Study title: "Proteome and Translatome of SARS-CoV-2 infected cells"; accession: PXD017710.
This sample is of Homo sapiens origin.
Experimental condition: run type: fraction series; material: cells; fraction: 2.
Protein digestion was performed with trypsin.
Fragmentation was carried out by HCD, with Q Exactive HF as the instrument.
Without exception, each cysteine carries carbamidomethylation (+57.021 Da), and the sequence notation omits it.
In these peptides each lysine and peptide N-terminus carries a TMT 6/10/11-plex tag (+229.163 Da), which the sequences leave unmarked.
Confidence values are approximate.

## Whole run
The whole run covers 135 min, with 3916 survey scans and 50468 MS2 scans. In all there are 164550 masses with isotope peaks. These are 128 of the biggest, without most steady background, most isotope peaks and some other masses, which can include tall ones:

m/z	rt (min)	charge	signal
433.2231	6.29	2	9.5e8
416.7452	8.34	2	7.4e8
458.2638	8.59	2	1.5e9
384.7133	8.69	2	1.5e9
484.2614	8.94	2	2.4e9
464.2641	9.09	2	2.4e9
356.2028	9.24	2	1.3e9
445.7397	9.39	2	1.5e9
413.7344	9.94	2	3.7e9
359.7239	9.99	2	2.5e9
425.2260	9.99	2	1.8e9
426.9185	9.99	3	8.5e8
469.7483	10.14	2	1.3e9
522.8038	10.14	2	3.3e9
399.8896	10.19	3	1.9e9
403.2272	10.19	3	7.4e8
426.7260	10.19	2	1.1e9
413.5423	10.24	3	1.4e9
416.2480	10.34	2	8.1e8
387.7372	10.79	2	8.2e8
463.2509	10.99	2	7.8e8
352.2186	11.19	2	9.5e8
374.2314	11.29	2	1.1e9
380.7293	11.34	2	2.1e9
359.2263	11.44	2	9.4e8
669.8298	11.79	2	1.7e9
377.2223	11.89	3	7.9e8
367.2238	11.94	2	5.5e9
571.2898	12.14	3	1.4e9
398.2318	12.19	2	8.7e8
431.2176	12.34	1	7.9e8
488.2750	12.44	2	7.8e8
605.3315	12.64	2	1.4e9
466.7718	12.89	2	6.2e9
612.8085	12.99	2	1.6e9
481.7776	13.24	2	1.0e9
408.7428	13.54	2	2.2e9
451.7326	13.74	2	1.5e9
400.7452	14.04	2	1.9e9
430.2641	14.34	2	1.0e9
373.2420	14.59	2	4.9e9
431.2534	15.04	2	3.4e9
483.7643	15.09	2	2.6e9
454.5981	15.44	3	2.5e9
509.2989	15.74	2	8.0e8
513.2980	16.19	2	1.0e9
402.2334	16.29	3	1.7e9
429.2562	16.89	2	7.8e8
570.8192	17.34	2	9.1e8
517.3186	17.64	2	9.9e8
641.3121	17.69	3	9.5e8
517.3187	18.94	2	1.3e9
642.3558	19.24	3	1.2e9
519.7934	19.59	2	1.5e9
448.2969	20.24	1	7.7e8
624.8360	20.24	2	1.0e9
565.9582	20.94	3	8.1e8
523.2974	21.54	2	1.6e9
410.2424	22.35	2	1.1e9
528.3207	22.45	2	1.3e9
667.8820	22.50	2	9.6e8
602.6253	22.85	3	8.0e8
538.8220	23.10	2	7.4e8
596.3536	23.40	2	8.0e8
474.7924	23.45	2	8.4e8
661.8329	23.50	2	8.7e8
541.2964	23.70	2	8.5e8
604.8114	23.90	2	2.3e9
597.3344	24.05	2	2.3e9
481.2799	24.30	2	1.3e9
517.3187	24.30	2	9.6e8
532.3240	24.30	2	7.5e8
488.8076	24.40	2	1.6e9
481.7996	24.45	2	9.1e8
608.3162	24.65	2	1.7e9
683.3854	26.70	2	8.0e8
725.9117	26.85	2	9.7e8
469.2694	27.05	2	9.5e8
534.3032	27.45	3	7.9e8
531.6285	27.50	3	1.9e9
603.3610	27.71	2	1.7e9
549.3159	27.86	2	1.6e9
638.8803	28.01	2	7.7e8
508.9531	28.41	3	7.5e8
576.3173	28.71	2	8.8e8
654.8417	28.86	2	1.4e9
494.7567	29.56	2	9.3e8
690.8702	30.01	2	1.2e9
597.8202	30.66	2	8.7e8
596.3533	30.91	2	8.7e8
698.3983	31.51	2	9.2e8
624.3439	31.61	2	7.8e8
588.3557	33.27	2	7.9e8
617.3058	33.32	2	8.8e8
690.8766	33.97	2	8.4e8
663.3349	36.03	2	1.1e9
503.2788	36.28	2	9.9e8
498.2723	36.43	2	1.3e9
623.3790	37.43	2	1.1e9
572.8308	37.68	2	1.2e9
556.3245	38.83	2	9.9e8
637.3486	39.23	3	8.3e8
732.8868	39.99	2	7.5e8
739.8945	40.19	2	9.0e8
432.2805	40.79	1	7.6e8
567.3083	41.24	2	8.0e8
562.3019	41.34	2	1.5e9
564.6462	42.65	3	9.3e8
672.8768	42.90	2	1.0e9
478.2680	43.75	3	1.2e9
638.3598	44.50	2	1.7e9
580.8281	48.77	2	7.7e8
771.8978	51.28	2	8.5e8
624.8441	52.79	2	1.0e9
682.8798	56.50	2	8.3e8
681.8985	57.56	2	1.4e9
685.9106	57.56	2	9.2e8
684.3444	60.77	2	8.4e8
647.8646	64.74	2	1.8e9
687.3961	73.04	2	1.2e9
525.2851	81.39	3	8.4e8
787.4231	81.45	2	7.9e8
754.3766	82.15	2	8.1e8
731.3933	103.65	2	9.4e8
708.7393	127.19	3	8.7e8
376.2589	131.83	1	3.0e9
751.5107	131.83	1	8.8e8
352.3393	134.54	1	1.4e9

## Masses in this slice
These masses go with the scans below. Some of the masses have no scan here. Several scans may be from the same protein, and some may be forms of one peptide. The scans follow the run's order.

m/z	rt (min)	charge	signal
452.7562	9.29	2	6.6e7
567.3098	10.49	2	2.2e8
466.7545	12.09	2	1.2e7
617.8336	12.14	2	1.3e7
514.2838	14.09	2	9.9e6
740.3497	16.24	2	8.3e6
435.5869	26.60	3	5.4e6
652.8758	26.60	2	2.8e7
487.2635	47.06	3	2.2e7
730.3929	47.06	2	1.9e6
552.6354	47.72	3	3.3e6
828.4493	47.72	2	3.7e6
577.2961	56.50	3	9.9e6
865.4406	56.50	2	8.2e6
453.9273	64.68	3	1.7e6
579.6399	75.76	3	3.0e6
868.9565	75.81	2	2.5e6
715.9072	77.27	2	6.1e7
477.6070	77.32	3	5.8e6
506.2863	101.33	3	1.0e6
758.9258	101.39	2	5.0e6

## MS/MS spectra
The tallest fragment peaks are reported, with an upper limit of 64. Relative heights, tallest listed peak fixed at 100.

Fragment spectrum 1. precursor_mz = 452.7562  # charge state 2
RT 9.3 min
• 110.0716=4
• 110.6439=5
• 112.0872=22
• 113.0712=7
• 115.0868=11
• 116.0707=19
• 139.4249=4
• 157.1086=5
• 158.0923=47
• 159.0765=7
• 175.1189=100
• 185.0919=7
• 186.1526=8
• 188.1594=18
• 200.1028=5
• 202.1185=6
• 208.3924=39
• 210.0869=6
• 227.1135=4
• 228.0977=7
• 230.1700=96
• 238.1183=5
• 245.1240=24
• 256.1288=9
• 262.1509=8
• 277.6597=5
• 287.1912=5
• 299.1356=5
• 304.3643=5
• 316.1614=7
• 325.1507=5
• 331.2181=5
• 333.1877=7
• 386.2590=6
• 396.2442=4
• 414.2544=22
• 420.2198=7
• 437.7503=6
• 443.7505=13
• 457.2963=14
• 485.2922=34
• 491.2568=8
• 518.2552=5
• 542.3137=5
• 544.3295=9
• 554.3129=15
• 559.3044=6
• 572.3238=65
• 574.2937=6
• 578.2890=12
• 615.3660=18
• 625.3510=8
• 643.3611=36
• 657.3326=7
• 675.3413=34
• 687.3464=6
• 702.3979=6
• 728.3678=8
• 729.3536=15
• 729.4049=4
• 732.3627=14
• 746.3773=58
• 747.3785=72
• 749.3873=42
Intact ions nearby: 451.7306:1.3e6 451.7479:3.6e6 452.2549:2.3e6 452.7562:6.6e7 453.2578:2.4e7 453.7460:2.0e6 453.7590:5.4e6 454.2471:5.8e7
Candidate: PSASASR - firm
Protein: Aspartate--tRNA ligase, cytoplasmic (DARS1, P14868) (or a close relative)
Ions assigned:
y1 175.1189
y2 262.1509
y3 333.1877
y4 420.2198
y5 491.2568
y6 578.2890
b2 414.2544
b3 485.2922
b4 572.3238
b5 643.3611
y1-H2O 157.1086
y1-NH3 158.0923
y2-NH3 245.1240
y3-NH3 316.1614
b2-H2O 396.2442
b4-H2O 554.3129
b5-H2O 625.3510
a2 386.2590
a3 457.2963
a4 544.3295
a5 615.3660
p-H2O 2+ 443.7505
int(SA) 159.0765
imm R-NH3 112.0872
tag ion 230.1700

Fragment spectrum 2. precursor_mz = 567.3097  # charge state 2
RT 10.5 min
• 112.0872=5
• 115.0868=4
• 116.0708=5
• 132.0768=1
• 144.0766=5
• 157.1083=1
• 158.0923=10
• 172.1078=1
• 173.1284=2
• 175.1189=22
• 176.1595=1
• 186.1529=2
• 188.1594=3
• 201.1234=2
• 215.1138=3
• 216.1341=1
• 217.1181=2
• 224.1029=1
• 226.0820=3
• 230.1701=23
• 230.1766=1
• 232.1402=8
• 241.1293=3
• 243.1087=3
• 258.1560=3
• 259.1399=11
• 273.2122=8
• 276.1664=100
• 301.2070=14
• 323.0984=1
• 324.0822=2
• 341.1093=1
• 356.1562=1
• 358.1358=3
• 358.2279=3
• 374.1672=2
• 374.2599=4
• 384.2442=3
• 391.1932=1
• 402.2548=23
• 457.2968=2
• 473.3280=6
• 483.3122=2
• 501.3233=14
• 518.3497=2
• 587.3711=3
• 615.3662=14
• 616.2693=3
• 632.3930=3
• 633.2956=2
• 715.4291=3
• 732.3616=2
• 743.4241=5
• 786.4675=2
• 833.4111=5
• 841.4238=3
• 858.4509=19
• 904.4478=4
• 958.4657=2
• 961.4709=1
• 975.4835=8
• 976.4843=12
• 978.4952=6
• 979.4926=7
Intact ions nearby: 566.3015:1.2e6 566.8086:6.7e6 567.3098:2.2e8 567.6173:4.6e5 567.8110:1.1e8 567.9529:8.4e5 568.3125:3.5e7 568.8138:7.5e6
Candidate: ATVNQDTR - firm
Protein: Aspartate--tRNA ligase, cytoplasmic (DARS1, P14868)
Ions assigned:
y1 175.1189
y2 276.1664
y3 391.1932
y5 633.2956
y6 732.3616
y7 833.4111
b1 301.2070
b2 402.2548
b3 501.3233
b4 615.3662
b5 743.4241
b6 858.4509
y1-H2O 157.1083
y1-NH3 158.0923
y2-H2O 258.1560
y2-NH3 259.1399
y3-NH3 374.1672
y5-NH3 616.2693
b2-H2O 384.2442
b3-H2O 483.3122
b6-NH3 841.4238
a1 273.2122
a2 374.2599
a3 473.3280
a4 587.3711
a5 715.4291
int(TV-CO) 173.1284
int(TV) 201.1234
int(NQ-CO) 215.1138
int(NQ) 243.1087
int(NQD) 358.1358
imm R-NH3 112.0872
tag ion 230.1701

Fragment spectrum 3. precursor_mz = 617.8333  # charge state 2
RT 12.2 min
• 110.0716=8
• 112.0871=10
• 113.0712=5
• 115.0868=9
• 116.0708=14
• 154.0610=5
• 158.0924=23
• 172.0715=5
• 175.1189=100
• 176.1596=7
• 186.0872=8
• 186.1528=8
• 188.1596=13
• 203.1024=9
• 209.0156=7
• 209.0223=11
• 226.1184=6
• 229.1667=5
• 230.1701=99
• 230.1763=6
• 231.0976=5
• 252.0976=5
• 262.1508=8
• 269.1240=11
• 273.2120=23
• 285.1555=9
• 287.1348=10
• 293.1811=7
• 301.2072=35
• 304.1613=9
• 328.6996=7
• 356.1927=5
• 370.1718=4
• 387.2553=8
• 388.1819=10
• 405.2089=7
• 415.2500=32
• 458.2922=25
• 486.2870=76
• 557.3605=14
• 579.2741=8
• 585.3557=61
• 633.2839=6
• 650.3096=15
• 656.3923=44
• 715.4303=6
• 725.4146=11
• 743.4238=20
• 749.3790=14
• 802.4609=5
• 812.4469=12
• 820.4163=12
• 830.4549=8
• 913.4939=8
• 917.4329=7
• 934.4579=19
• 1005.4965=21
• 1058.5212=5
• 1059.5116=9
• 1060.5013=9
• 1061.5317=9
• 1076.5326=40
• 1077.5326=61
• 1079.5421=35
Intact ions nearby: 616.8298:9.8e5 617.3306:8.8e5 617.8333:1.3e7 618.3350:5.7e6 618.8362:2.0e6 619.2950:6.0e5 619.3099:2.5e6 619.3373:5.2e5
Candidate: ANAVASSTER - firm
Protein: [F-actin]-monooxygenase MICAL3 (MICAL3, Q7RTP6)
Ions assigned:
y1 175.1189
y2 304.1613
y3 405.2089
y5 579.2741
y6 650.3096
y7 749.3790
y8 820.4163
y9 934.4579
b1 301.2072
b2 415.2500
b3 486.2870
b4 585.3557
b5 656.3923
b6 743.4238
b7 830.4549
y1-NH3 158.0924
y2-NH3 287.1348
y3-NH3 388.1819
y6-NH3 633.2839
y9-NH3 917.4329
b6-H2O 725.4146
b7-H2O 812.4469
b8-H2O 913.4939
a1 273.2120
a2 387.2553
a3 458.2922
a4 557.3605
a6 715.4303
a7 802.4609
int(NA) 186.0872
int(TE-CO) 203.1024
int(TE) 231.0976
int(NAV) 285.1555
int(NAVA) 356.1927
imm R-NH3 112.0871
tag ion 230.1701

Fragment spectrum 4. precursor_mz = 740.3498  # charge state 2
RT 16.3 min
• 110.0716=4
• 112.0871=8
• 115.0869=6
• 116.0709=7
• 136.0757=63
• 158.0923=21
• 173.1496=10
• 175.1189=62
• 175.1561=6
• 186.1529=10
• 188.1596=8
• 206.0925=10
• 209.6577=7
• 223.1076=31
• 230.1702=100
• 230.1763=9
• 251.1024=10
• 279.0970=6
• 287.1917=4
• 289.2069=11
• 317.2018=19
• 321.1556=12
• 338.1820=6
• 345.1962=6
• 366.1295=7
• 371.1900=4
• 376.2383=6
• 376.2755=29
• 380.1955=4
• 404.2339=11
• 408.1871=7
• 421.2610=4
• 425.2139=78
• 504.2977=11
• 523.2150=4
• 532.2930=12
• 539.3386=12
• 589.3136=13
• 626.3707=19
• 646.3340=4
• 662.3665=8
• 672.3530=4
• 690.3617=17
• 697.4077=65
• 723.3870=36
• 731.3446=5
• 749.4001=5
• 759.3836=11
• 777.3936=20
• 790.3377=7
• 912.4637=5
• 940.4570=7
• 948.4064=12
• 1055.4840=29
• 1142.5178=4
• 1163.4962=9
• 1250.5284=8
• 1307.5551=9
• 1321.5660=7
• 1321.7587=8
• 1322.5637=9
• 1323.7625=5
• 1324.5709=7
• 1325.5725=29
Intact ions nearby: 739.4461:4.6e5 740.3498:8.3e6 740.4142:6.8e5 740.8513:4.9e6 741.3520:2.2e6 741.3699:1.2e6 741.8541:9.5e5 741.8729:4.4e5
Candidate: SSQGTSYDSYR - firm
Protein: Gem-associated protein 4 (GEMIN4, P57678)
Ions assigned:
y1 175.1189
y2 338.1820
y3 425.2139
y6 790.3377
y8 948.4064
y10 1163.4962
b1 317.2018
b2 404.2339
b3 532.2930
b4 589.3136
b5 690.3617
b6 777.3936
b7 940.4570
b8 1055.4840
b9 1142.5178
y1-NH3 158.0923
y2-NH3 321.1556
y3-NH3 408.1871
y4-NH3 523.2150
b5-H2O 672.3530
b6-H2O 759.3836
a1 289.2069
a2 376.2383
a3 504.2977
a5 662.3665
a6 749.4001
a7 912.4637
p-H2O 2+ 731.3446
int(SY-CO) 223.1076
int(SY) 251.1024
int(YD) 279.0970
int(SYD) 366.1295
imm R-NH3 112.0871
imm Y 136.0757
tag ion 230.1702

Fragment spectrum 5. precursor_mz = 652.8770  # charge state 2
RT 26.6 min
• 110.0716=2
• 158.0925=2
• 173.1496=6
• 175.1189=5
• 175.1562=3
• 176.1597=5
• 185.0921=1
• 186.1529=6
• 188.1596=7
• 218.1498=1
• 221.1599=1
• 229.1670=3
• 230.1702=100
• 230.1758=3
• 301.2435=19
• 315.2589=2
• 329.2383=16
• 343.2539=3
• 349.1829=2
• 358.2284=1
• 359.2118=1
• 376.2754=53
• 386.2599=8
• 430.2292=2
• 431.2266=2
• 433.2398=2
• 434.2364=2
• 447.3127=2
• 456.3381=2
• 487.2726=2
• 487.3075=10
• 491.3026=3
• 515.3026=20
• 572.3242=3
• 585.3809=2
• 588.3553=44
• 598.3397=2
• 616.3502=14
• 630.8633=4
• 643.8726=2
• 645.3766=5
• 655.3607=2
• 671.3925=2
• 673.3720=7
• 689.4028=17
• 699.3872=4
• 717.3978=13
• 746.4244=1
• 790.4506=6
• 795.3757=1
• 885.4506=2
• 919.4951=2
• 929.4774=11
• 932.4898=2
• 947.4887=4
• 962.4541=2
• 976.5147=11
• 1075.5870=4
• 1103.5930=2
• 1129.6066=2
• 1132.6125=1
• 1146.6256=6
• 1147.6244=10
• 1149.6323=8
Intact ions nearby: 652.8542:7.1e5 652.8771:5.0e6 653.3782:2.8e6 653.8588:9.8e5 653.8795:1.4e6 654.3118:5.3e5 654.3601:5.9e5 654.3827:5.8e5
Candidate: VGETTPDK - firm
Protein: NADH dehydrogenase [ubiquinone] flavoprotein 2, mitochondrial (NDUFV2, P19404)
Ions assigned:
y1 376.2754
y2 491.3026
y3 588.3553
y4 689.4028
y5 790.4506
y6 919.4951
y7 976.5147
b1 329.2383
b2 386.2599
b3 515.3026
b4 616.3502
b5 717.3978
b7 929.4774
y4-H2O 671.3925
b4-H2O 598.3397
b5-H2O 699.3872
a1 301.2435
a3 487.3075
p-H2O 2+ 643.8726
tag ion 230.1702

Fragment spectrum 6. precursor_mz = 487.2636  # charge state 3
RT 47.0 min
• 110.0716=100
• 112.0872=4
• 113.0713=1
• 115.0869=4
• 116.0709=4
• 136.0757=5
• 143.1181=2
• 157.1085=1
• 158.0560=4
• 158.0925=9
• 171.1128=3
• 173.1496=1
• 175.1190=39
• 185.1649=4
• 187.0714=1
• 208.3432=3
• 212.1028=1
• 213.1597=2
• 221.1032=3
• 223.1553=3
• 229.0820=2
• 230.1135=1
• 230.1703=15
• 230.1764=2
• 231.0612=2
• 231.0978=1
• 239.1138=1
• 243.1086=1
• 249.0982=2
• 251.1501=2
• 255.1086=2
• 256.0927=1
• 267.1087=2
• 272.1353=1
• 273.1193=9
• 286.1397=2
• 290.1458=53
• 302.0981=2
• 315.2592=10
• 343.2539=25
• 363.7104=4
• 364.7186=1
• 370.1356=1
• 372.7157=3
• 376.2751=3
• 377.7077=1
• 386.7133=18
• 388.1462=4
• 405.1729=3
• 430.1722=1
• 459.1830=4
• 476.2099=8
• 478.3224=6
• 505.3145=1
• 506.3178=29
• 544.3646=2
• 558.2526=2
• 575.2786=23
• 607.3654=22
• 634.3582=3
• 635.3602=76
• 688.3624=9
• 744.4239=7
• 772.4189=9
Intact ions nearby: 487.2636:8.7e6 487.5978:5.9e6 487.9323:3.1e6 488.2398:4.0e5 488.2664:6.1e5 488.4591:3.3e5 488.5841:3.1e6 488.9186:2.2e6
Candidate: LYEHIVADDR - firm
Protein: Lanosterol synthase (LSS, P48449)
Ions assigned:
y1 175.1190
y2 290.1458
y3 405.1729
y4 476.2099
y5 575.2786
y6 688.3624
b1 343.2539
b2 506.3178
b3 635.3602
b4 772.4189
b4 2+ 386.7133
y1-H2O 157.1085
y1-NH3 158.0925
y2-H2O 272.1353
y2-NH3 273.1193
y3-NH3 388.1462
y4-NH3 459.1830
y5-NH3 558.2526
b4-H2O 2+ 377.7077
a1 315.2592
a2 478.3224
a3 607.3654
a4 744.4239
int(VA-CO) 143.1181
int(VA) 171.1128
int(IV-CO) 185.1649
int(AD) 187.0714
int(IV) 213.1597
int(HI-CO) 223.1553
int(DD) 231.0612
int(EH-CO) 239.1138
int(EH-H2O) 249.0982
int(HI) 251.1501
int(EH) 267.1087
int(VAD) 286.1397
int(ADD) 302.0981
int(YEH) 430.1722
imm H 110.0716
imm R-NH3 112.0872
imm Y 136.0757
tag ion 230.1703

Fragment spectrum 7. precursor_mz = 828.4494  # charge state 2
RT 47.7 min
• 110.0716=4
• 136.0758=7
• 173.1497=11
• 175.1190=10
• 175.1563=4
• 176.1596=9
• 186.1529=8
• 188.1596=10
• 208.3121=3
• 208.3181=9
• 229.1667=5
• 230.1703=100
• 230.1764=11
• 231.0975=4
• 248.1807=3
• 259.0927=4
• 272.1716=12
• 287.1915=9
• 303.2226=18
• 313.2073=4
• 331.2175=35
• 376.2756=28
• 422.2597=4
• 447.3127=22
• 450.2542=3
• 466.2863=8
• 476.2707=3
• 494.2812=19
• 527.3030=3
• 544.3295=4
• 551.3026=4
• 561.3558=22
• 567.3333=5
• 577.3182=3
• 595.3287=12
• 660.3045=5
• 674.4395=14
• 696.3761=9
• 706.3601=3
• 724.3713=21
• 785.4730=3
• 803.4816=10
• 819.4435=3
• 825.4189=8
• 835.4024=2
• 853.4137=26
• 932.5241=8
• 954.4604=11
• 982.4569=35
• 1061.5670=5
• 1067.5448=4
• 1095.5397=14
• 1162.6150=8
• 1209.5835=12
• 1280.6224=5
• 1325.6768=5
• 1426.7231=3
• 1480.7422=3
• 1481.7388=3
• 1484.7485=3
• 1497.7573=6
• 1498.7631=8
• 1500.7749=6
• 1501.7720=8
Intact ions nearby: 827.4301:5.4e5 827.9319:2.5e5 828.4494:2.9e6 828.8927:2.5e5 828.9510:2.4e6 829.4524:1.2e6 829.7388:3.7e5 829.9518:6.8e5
Candidate: TYTEEELNAK - firm
Protein: [F-actin]-monooxygenase MICAL3 (MICAL3, Q7RTP6)
Ions assigned:
y1 376.2756
y2 447.3127
y3 561.3558
y4 674.4395
y5 803.4816
y6 932.5241
y7 1061.5670
y8 1162.6150
y9 1325.6768
b1 331.2175
b2 494.2812
b3 595.3287
b4 724.3713
b5 853.4137
b6 982.4569
b7 1095.5397
b8 1209.5835
b9 1280.6224
y3-NH3 544.3295
y5-H2O 785.4730
b2-H2O 476.2707
b3-H2O 577.3182
b4-H2O 706.3601
b5-H2O 835.4024
a1 303.2226
a2 466.2863
a3 567.3333
a4 696.3761
a5 825.4189
a6 954.4604
a7 1067.5448
p-H2O 2+ 819.4435
int(TE) 231.0975
int(EE) 259.0927
imm Y 136.0758
tag ion 230.1703

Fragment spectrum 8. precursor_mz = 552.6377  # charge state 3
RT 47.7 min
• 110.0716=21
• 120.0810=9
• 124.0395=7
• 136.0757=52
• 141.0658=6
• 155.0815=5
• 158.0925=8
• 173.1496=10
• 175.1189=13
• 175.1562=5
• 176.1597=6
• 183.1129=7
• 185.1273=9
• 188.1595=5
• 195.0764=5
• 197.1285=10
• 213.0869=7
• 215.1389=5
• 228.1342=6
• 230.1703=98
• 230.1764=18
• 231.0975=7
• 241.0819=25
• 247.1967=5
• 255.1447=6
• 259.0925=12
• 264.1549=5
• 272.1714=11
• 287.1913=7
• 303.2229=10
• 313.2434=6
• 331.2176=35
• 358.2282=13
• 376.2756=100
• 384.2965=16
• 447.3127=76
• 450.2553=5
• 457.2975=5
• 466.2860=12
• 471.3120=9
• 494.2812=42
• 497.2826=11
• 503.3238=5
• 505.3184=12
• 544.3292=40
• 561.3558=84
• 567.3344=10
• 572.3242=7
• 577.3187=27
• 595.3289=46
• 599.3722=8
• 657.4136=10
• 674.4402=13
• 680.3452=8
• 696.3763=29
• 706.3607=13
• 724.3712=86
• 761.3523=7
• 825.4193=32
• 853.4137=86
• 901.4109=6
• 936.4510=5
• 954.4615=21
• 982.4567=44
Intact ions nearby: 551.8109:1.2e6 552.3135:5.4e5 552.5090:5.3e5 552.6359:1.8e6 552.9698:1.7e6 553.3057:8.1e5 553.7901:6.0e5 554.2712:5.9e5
Same neutral mass as scan 7, in a different charge state and at about the same time. Shared peaks include scan 7's b3, b4, b5, b6, y1, y2, y3 and y4.
Candidate: TYTEEELNAK - firm
Protein: [F-actin]-monooxygenase MICAL3 (MICAL3, Q7RTP6)
Ions assigned:
y1 376.2756
y2 447.3127
y3 561.3558
y4 674.4402
b1 331.2176
b2 494.2812
b3 595.3289
b4 724.3712
b5 853.4137
b6 982.4567
y3-NH3 544.3292
y4-NH3 657.4136
b3-H2O 577.3187
b4-H2O 706.3607
a1 303.2229
a2 466.2860
a3 567.3344
a4 696.3763
a5 825.4193
a6 954.4615
int(TE-H2O) 213.0869
int(LN) 228.1342
int(TE) 231.0975
int(EE-H2O) 241.0819
int(EE) 259.0925
imm Y 136.0757
tag ion 230.1703

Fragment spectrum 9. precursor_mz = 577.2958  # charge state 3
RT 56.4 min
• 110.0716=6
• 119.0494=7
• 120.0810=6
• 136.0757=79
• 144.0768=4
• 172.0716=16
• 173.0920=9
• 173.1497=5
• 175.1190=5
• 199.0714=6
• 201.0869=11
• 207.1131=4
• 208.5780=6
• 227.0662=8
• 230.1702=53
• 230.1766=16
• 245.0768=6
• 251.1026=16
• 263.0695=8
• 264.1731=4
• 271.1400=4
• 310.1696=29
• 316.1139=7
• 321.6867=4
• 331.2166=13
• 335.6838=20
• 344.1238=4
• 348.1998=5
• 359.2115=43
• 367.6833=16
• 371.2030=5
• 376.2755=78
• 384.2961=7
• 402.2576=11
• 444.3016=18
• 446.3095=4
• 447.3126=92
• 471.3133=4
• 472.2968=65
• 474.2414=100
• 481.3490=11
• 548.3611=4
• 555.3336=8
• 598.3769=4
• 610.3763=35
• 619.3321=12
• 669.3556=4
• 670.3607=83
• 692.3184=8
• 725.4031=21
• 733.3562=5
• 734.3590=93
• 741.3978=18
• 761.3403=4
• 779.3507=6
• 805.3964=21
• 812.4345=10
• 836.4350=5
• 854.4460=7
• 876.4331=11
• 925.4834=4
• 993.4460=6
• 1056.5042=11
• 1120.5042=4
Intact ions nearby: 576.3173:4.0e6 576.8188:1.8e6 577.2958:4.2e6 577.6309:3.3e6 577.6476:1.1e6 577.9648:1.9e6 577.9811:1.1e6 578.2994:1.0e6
Candidate: EIM(+15.99)DAAEDYAK - firm
Protein: Aspartate--tRNA ligase, cytoplasmic (DARS1, P14868)
Ions assigned:
y1 376.2755
y2 447.3126
y3 610.3763
y4 725.4031
y5 854.4460
y6 925.4834
b1 359.2115
b2 472.2968
b3 619.3321
b4 734.3590
b5 805.3964
b6 876.4331
b8 1120.5042
y5-H2O 836.4350
b3-CH4SO 555.3336
b4-CH4SO 670.3607
b5-CH4SO 741.3978
b6-CH4SO 812.4345
b8-CH4SO 1056.5042
a1 331.2166
a2 444.3016
int(AE-CO) 173.0920
int(AE) 201.0869
int(ED-H2O) 227.0662
int(ED) 245.0768
int(M(+15.99)D) 263.0695
int(AED) 316.1139
imm Y 136.0757
tag ion 230.1702

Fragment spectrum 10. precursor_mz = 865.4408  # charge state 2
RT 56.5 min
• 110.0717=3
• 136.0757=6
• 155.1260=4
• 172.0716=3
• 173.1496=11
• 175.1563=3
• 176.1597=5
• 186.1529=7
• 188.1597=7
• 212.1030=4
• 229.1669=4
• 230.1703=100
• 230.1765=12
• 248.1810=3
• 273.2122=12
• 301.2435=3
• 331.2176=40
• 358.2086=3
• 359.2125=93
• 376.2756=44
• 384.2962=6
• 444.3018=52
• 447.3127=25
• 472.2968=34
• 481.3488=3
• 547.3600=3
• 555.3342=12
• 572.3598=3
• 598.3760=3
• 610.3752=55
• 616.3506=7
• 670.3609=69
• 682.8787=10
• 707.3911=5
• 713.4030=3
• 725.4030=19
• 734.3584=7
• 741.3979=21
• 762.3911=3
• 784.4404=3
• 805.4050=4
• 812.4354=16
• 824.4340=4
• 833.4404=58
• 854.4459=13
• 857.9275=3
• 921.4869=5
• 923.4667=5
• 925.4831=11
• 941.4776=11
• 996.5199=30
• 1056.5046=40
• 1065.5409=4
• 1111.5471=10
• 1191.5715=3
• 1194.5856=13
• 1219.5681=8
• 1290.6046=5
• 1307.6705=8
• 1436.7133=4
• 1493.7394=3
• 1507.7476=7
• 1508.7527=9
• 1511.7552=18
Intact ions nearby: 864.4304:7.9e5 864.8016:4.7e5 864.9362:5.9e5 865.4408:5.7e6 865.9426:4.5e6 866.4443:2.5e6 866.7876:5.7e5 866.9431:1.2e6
Same neutral mass as scan 9, in a different charge state and at about the same time. Shared peaks include that scan's b2, b4, y1, y2, y3, y4, y5 and y6.
Candidate: EIM(+15.99)DAAEDYAK - firm
Protein: Aspartate--tRNA ligase, cytoplasmic (DARS1, P14868)
Ions assigned:
y1 376.2756
y2 447.3127
y3 610.3752
y4 725.4030
y5 854.4459
y6 925.4831
y7 996.5199
y8 1111.5471
b1 359.2125
b2 472.2968
b4 734.3584
y4-H2O 707.3911
y9-CH4SO 1194.5856
y10-CH4SO 1307.6705
b3-CH4SO 555.3342
b4-CH4SO 670.3609
b5-CH4SO 741.3979
b6-CH4SO 812.4354
b7-CH4SO 941.4776
b8-CH4SO 1056.5046
b9-CH4SO 1219.5681
b10-CH4SO 1290.6046
a1 331.2176
a2 444.3018
p-CH4SO 2+ 833.4404
imm Y 136.0757
tag ion 230.1703

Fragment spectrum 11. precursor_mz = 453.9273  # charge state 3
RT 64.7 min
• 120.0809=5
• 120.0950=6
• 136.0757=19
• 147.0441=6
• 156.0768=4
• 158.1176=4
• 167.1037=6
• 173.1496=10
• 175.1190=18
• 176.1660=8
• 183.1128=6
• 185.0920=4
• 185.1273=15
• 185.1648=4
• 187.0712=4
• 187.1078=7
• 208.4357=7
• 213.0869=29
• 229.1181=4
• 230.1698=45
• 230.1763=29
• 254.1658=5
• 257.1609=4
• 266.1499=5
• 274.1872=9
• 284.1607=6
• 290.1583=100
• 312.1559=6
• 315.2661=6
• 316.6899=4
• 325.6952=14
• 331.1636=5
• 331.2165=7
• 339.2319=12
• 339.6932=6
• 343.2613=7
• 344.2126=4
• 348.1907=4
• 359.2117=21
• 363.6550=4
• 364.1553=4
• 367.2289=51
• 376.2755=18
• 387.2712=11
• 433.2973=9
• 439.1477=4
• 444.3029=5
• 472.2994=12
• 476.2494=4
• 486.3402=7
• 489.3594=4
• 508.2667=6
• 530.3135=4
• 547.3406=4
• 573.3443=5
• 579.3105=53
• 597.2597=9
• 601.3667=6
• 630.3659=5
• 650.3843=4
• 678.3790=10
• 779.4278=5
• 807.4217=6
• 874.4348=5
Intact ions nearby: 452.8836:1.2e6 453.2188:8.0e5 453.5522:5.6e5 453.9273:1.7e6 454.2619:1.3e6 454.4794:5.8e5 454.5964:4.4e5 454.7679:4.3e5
Candidate: ELTGEDVLVR - firm
Protein: 26S proteasome non-ATPase regulatory subunit 5 (PSMD5, Q16401)
Ions assigned:
y1 175.1190
y2 274.1872
y3 387.2712
y4 486.3402
y5 601.3667
b1 359.2117
b2 472.2994
b3 573.3443
b4 630.3659
b6 874.4348
y2-NH3 257.1609
a1 331.2165
a2 444.3029
tag ion 230.1698

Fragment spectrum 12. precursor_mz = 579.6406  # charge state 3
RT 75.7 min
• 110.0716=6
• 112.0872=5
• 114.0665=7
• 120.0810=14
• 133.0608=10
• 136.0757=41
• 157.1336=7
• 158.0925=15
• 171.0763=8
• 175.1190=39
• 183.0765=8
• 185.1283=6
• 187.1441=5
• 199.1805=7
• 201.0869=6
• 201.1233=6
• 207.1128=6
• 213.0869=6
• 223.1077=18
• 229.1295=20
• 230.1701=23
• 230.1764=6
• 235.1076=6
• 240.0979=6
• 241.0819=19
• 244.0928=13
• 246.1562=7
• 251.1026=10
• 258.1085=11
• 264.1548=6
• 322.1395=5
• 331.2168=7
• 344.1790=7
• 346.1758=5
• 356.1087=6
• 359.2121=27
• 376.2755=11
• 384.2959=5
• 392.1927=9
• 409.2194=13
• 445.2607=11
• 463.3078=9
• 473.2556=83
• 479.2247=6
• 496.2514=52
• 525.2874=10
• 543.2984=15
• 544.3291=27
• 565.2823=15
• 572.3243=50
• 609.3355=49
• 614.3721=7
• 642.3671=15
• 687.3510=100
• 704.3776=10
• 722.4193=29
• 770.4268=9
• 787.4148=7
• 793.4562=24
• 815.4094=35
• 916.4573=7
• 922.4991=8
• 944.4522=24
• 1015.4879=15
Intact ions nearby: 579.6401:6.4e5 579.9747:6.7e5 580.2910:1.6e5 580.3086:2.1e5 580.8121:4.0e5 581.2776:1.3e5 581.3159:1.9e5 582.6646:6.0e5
Candidate: ENVDQEALLSYAR - firm
Protein: [F-actin]-monooxygenase MICAL3 (MICAL3, Q7RTP6)
Ions assigned:
y1 175.1190
y2 246.1562
y3 409.2194
y4 496.2514
y5 609.3355
y6 722.4193
y7 793.4562
y8 922.4991
b1 359.2121
b2 473.2556
b3 572.3243
b4 687.3510
b5 815.4094
b6 944.4522
b7 1015.4879
y1-NH3 158.0925
y2-NH3 229.1295
y3-NH3 392.1927
y4-NH3 479.2247
a1 331.2168
a2 445.2607
a3 544.3291
a5 787.4148
a6 916.4573
int(AL-CO) 157.1336
int(EA-H2O) 183.0765
int(AL) 185.1283
int(EA) 201.0869
int(LS) 201.1233
int(YA-CO) 207.1128
int(SY-CO) 223.1077
int(YA) 235.1076
int(QE-H2O) 240.0979
int(DQ) 244.0928
int(SY) 251.1026
int(QE) 258.1085
int(SYA) 322.1395
imm R-NH3 112.0872
imm Y 136.0757
tag ion 230.1701

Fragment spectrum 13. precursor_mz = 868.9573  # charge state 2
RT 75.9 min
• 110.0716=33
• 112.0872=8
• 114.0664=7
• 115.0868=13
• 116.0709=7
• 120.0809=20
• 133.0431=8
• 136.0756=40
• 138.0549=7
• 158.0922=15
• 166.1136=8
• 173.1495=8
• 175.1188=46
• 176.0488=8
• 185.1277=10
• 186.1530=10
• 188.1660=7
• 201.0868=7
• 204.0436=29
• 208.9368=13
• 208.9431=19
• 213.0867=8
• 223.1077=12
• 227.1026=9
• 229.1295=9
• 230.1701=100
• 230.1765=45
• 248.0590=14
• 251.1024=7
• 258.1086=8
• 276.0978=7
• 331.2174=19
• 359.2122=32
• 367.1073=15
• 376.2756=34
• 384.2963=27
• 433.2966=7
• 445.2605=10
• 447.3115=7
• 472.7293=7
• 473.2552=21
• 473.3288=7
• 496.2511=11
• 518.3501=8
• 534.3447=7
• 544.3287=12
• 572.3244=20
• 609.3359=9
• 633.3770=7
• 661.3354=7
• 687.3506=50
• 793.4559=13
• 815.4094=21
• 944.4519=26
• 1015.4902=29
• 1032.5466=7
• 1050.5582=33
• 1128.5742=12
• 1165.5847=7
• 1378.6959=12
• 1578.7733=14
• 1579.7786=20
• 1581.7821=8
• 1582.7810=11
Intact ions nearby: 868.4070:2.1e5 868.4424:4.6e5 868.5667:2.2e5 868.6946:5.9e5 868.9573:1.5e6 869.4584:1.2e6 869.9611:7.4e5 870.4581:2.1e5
Same neutral mass as scan 12, in a different charge state and at about the same time. The peaks in common include scan 12's b4, b5, b6, b7, y1, y4, y5 and y7.
Candidate: ENVDQEALLSYAR - firm
Protein: [F-actin]-monooxygenase MICAL3 (MICAL3, Q7RTP6)
Ions assigned:
y1 175.1188
y4 496.2511
y5 609.3359
y7 793.4559
y9 1050.5582
y10 1165.5847
y12 1378.6959
b1 359.2122
b2 473.2552
b3 572.3244
b4 687.3506
b5 815.4094
b6 944.4519
b7 1015.4902
b8 1128.5742
y1-NH3 158.0922
y2-NH3 229.1295
y9-H2O 1032.5466
a1 331.2174
a2 445.2605
a3 544.3287
int(AL) 185.1277
int(EA) 201.0868
int(SY-CO) 223.1077
int(SY) 251.1024
int(QE) 258.1086
imm R-NH3 112.0872
imm Y 136.0756
tag ion 230.1701

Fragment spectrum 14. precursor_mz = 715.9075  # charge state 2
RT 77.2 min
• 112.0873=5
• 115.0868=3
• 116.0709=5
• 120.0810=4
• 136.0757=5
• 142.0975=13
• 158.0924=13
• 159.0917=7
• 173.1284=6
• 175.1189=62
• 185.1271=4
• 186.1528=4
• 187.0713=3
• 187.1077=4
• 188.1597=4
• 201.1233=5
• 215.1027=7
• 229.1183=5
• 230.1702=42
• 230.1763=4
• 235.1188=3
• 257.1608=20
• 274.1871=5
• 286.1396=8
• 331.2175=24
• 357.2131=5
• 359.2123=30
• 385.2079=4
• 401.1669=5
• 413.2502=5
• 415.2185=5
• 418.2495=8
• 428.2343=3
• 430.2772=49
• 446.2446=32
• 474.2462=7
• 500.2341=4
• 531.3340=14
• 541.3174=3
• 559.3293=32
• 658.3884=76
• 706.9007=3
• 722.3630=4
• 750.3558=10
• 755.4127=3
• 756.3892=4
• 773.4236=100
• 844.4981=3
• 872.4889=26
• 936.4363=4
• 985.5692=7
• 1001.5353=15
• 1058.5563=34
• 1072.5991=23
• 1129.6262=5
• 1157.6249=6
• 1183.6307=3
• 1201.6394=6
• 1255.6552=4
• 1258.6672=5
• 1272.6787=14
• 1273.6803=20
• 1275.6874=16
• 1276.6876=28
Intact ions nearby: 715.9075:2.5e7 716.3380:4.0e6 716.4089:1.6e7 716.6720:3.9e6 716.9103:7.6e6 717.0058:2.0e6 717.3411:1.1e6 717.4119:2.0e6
Candidate: ESIVDVEGVVR - firm
Protein: Aspartate--tRNA ligase, cytoplasmic (DARS1, P14868)
Ions assigned:
y1 175.1189
y2 274.1871
y4 430.2772
y9 985.5692
y10 1072.5991
b1 359.2123
b2 446.2446
b3 559.3293
b5 773.4236
b6 872.4889
b7 1001.5353
b8 1058.5563
b9 1157.6249
y1-NH3 158.0924
y2-NH3 257.1608
y4-NH3 413.2502
y7-NH3 756.3892
b2-H2O 428.2343
b3-H2O 541.3174
b5-H2O 755.4127
a1 331.2175
a2 418.2495
a3 531.3340
a6 844.4981
a9 1129.6262
p-H2O 2+ 706.9007
int(SI-CO) 173.1284
int(EG) 187.0713
int(VD-CO) 187.1077
int(SI) 201.1233
int(VD) 215.1027
int(VE) 229.1183
int(VEG) 286.1396
int(VEGV) 385.2079
int(DVEG) 401.1669
int(SIVD) 415.2185
imm R-NH3 112.0873
tag ion 230.1702

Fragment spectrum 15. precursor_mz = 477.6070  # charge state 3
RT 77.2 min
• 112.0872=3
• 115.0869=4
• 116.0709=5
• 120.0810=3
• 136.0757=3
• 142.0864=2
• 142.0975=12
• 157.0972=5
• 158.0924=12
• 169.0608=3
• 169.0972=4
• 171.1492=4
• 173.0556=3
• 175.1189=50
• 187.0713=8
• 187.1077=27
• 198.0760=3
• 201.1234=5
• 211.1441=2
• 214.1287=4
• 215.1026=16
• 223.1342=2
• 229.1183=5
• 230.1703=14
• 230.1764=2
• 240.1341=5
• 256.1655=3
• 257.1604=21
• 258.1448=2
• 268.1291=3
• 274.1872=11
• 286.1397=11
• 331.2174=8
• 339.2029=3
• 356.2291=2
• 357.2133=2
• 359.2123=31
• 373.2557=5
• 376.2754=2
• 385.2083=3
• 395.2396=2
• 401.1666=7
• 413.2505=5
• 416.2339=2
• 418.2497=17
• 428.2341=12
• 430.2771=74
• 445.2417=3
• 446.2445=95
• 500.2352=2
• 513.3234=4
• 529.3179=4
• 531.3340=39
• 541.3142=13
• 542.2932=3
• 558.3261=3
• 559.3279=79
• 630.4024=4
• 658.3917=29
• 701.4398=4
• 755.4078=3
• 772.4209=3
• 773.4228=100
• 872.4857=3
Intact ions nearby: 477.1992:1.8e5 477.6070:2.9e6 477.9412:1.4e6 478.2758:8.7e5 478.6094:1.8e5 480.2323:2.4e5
The same neutral mass as scan 14, at another charge and at about the same time. Shared peaks include that scan's b1, b2, b3, b5, b6, y1, y2 and y4.
Candidate: ESIVDVEGVVR - firm
Protein: Aspartate--tRNA ligase, cytoplasmic (DARS1, P14868)
Ions assigned:
y1 175.1189
y2 274.1872
y3 373.2557
y4 430.2771
b1 359.2123
b2 446.2445
b3 559.3279
b4 658.3917
b5 773.4228
b6 872.4857
y1-NH3 158.0924
y2-NH3 257.1604
y3-NH3 356.2291
y4-NH3 413.2505
y5-NH3 542.2932
b2-H2O 428.2341
b3-H2O 541.3142
b5-H2O 755.4078
a1 331.2174
a2 418.2497
a3 531.3340
a4 630.4024
int(GV) 157.0972
int(EG-H2O) 169.0608
int(EG) 187.0713
int(VD-CO) 187.1077
int(SI) 201.1234
int(VD) 215.1026
int(VE) 229.1183
int(GVV) 256.1655
int(VEG-H2O) 268.1291
int(VEG) 286.1397
int(VEGV) 385.2083
int(DVEG) 401.1666
imm R-NH3 112.0872
tag ion 230.1703

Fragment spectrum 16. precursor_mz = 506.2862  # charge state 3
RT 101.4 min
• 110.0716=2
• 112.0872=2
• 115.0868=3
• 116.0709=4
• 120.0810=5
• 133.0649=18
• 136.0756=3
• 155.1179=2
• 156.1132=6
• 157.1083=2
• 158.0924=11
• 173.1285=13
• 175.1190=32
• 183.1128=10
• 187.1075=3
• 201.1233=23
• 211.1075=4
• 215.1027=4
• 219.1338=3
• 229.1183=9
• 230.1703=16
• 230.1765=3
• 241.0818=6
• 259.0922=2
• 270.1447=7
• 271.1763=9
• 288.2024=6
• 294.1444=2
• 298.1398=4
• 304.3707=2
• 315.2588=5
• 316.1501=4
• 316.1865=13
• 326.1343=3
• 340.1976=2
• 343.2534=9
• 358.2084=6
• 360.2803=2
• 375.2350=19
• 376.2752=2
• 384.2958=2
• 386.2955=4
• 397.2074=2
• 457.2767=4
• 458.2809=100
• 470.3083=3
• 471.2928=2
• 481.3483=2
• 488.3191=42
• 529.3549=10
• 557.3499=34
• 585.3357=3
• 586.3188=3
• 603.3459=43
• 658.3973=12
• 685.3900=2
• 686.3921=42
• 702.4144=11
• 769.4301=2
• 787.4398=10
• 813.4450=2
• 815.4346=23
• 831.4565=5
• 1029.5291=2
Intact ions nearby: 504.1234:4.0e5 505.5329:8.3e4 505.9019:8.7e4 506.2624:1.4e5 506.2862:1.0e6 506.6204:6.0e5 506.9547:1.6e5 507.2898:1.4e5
Candidate: LDVEEVDLSLR - firm
Protein: Gem-associated protein 4 (GEMIN4, P57678)
Ions assigned:
y1 175.1190
y2 288.2024
y3 375.2350
y4 488.3191
y5 603.3459
y6 702.4144
y7 831.4565
b1 343.2534
b2 458.2809
b3 557.3499
b4 686.3921
b5 815.4346
b7 1029.5291
y1-H2O 157.1083
y1-NH3 158.0924
y2-NH3 271.1763
y3-NH3 358.2084
y4-H2O 470.3083
y4-NH3 471.2928
y5-H2O 585.3357
y5-NH3 586.3188
y6-NH3 685.3900
y7-H2O 813.4450
a1 315.2588
a3 529.3549
a4 658.3973
a5 787.4398
int(LS-CO) 173.1285
int(LS-H2O) 183.1128
int(DV-CO) 187.1075
int(LS) 201.1233
int(VE-H2O) 211.1075
int(DV) 215.1027
int(VE) 229.1183
int(EE-H2O) 241.0818
int(EE) 259.0922
int(DLS-H2O) 298.1398
int(DLS) 316.1501
imm R-NH3 112.0872
tag ion 230.1703

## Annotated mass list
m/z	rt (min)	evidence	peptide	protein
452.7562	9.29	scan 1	PSASASR	DARS1 (or a close relative)
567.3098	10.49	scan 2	ATVNQDTR	DARS1
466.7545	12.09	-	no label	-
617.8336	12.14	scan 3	ANAVASSTER	MICAL3
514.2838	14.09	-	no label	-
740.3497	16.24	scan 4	SSQGTSYDSYR	GEMIN4
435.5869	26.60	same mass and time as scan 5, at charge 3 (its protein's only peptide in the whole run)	VGETTPDK	NDUFV2 (rests on one peptide)
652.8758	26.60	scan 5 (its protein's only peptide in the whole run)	VGETTPDK	NDUFV2 (rests on one peptide)
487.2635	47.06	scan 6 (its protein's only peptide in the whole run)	LYEHIVADDR	LSS (rests on one peptide)
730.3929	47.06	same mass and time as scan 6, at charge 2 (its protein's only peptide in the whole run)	LYEHIVADDR	LSS (rests on one peptide)
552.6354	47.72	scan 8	TYTEEELNAK	MICAL3
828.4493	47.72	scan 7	TYTEEELNAK	MICAL3
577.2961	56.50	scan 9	EIM(+15.99)DAAEDYAK	DARS1
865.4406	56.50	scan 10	EIM(+15.99)DAAEDYAK	DARS1
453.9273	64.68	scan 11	ELTGEDVLVR	PSMD5
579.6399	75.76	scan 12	ENVDQEALLSYAR	MICAL3
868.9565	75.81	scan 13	ENVDQEALLSYAR	MICAL3
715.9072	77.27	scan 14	ESIVDVEGVVR	DARS1
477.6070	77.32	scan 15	ESIVDVEGVVR	DARS1
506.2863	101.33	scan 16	LDVEEVDLSLR	GEMIN4
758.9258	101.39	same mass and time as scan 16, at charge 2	LDVEEVDLSLR	GEMIN4

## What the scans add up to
- Scans 1, 2, 9, 10, 14 and 15: 4 peptides of Aspartate--tRNA ligase, cytoplasmic (DARS1, P14868). These scans cover residues 2-8, 16-26, 111-121 and 172-179 of its 501 residues. 1 of the peptides could also come from a close relative.
- Scans 3, 7, 8, 12 and 13: 3 peptides of [F-actin]-monooxygenase MICAL3 (MICAL3, Q7RTP6). These scans cover residues 328-340, 857-866 and 1818-1827 of its 2002 residues.
- Scans 4 and 16: 2 peptides of Gem-associated protein 4 (GEMIN4, P57678). These scans cover residues 337-347 and 662-672 of its 1058 residues.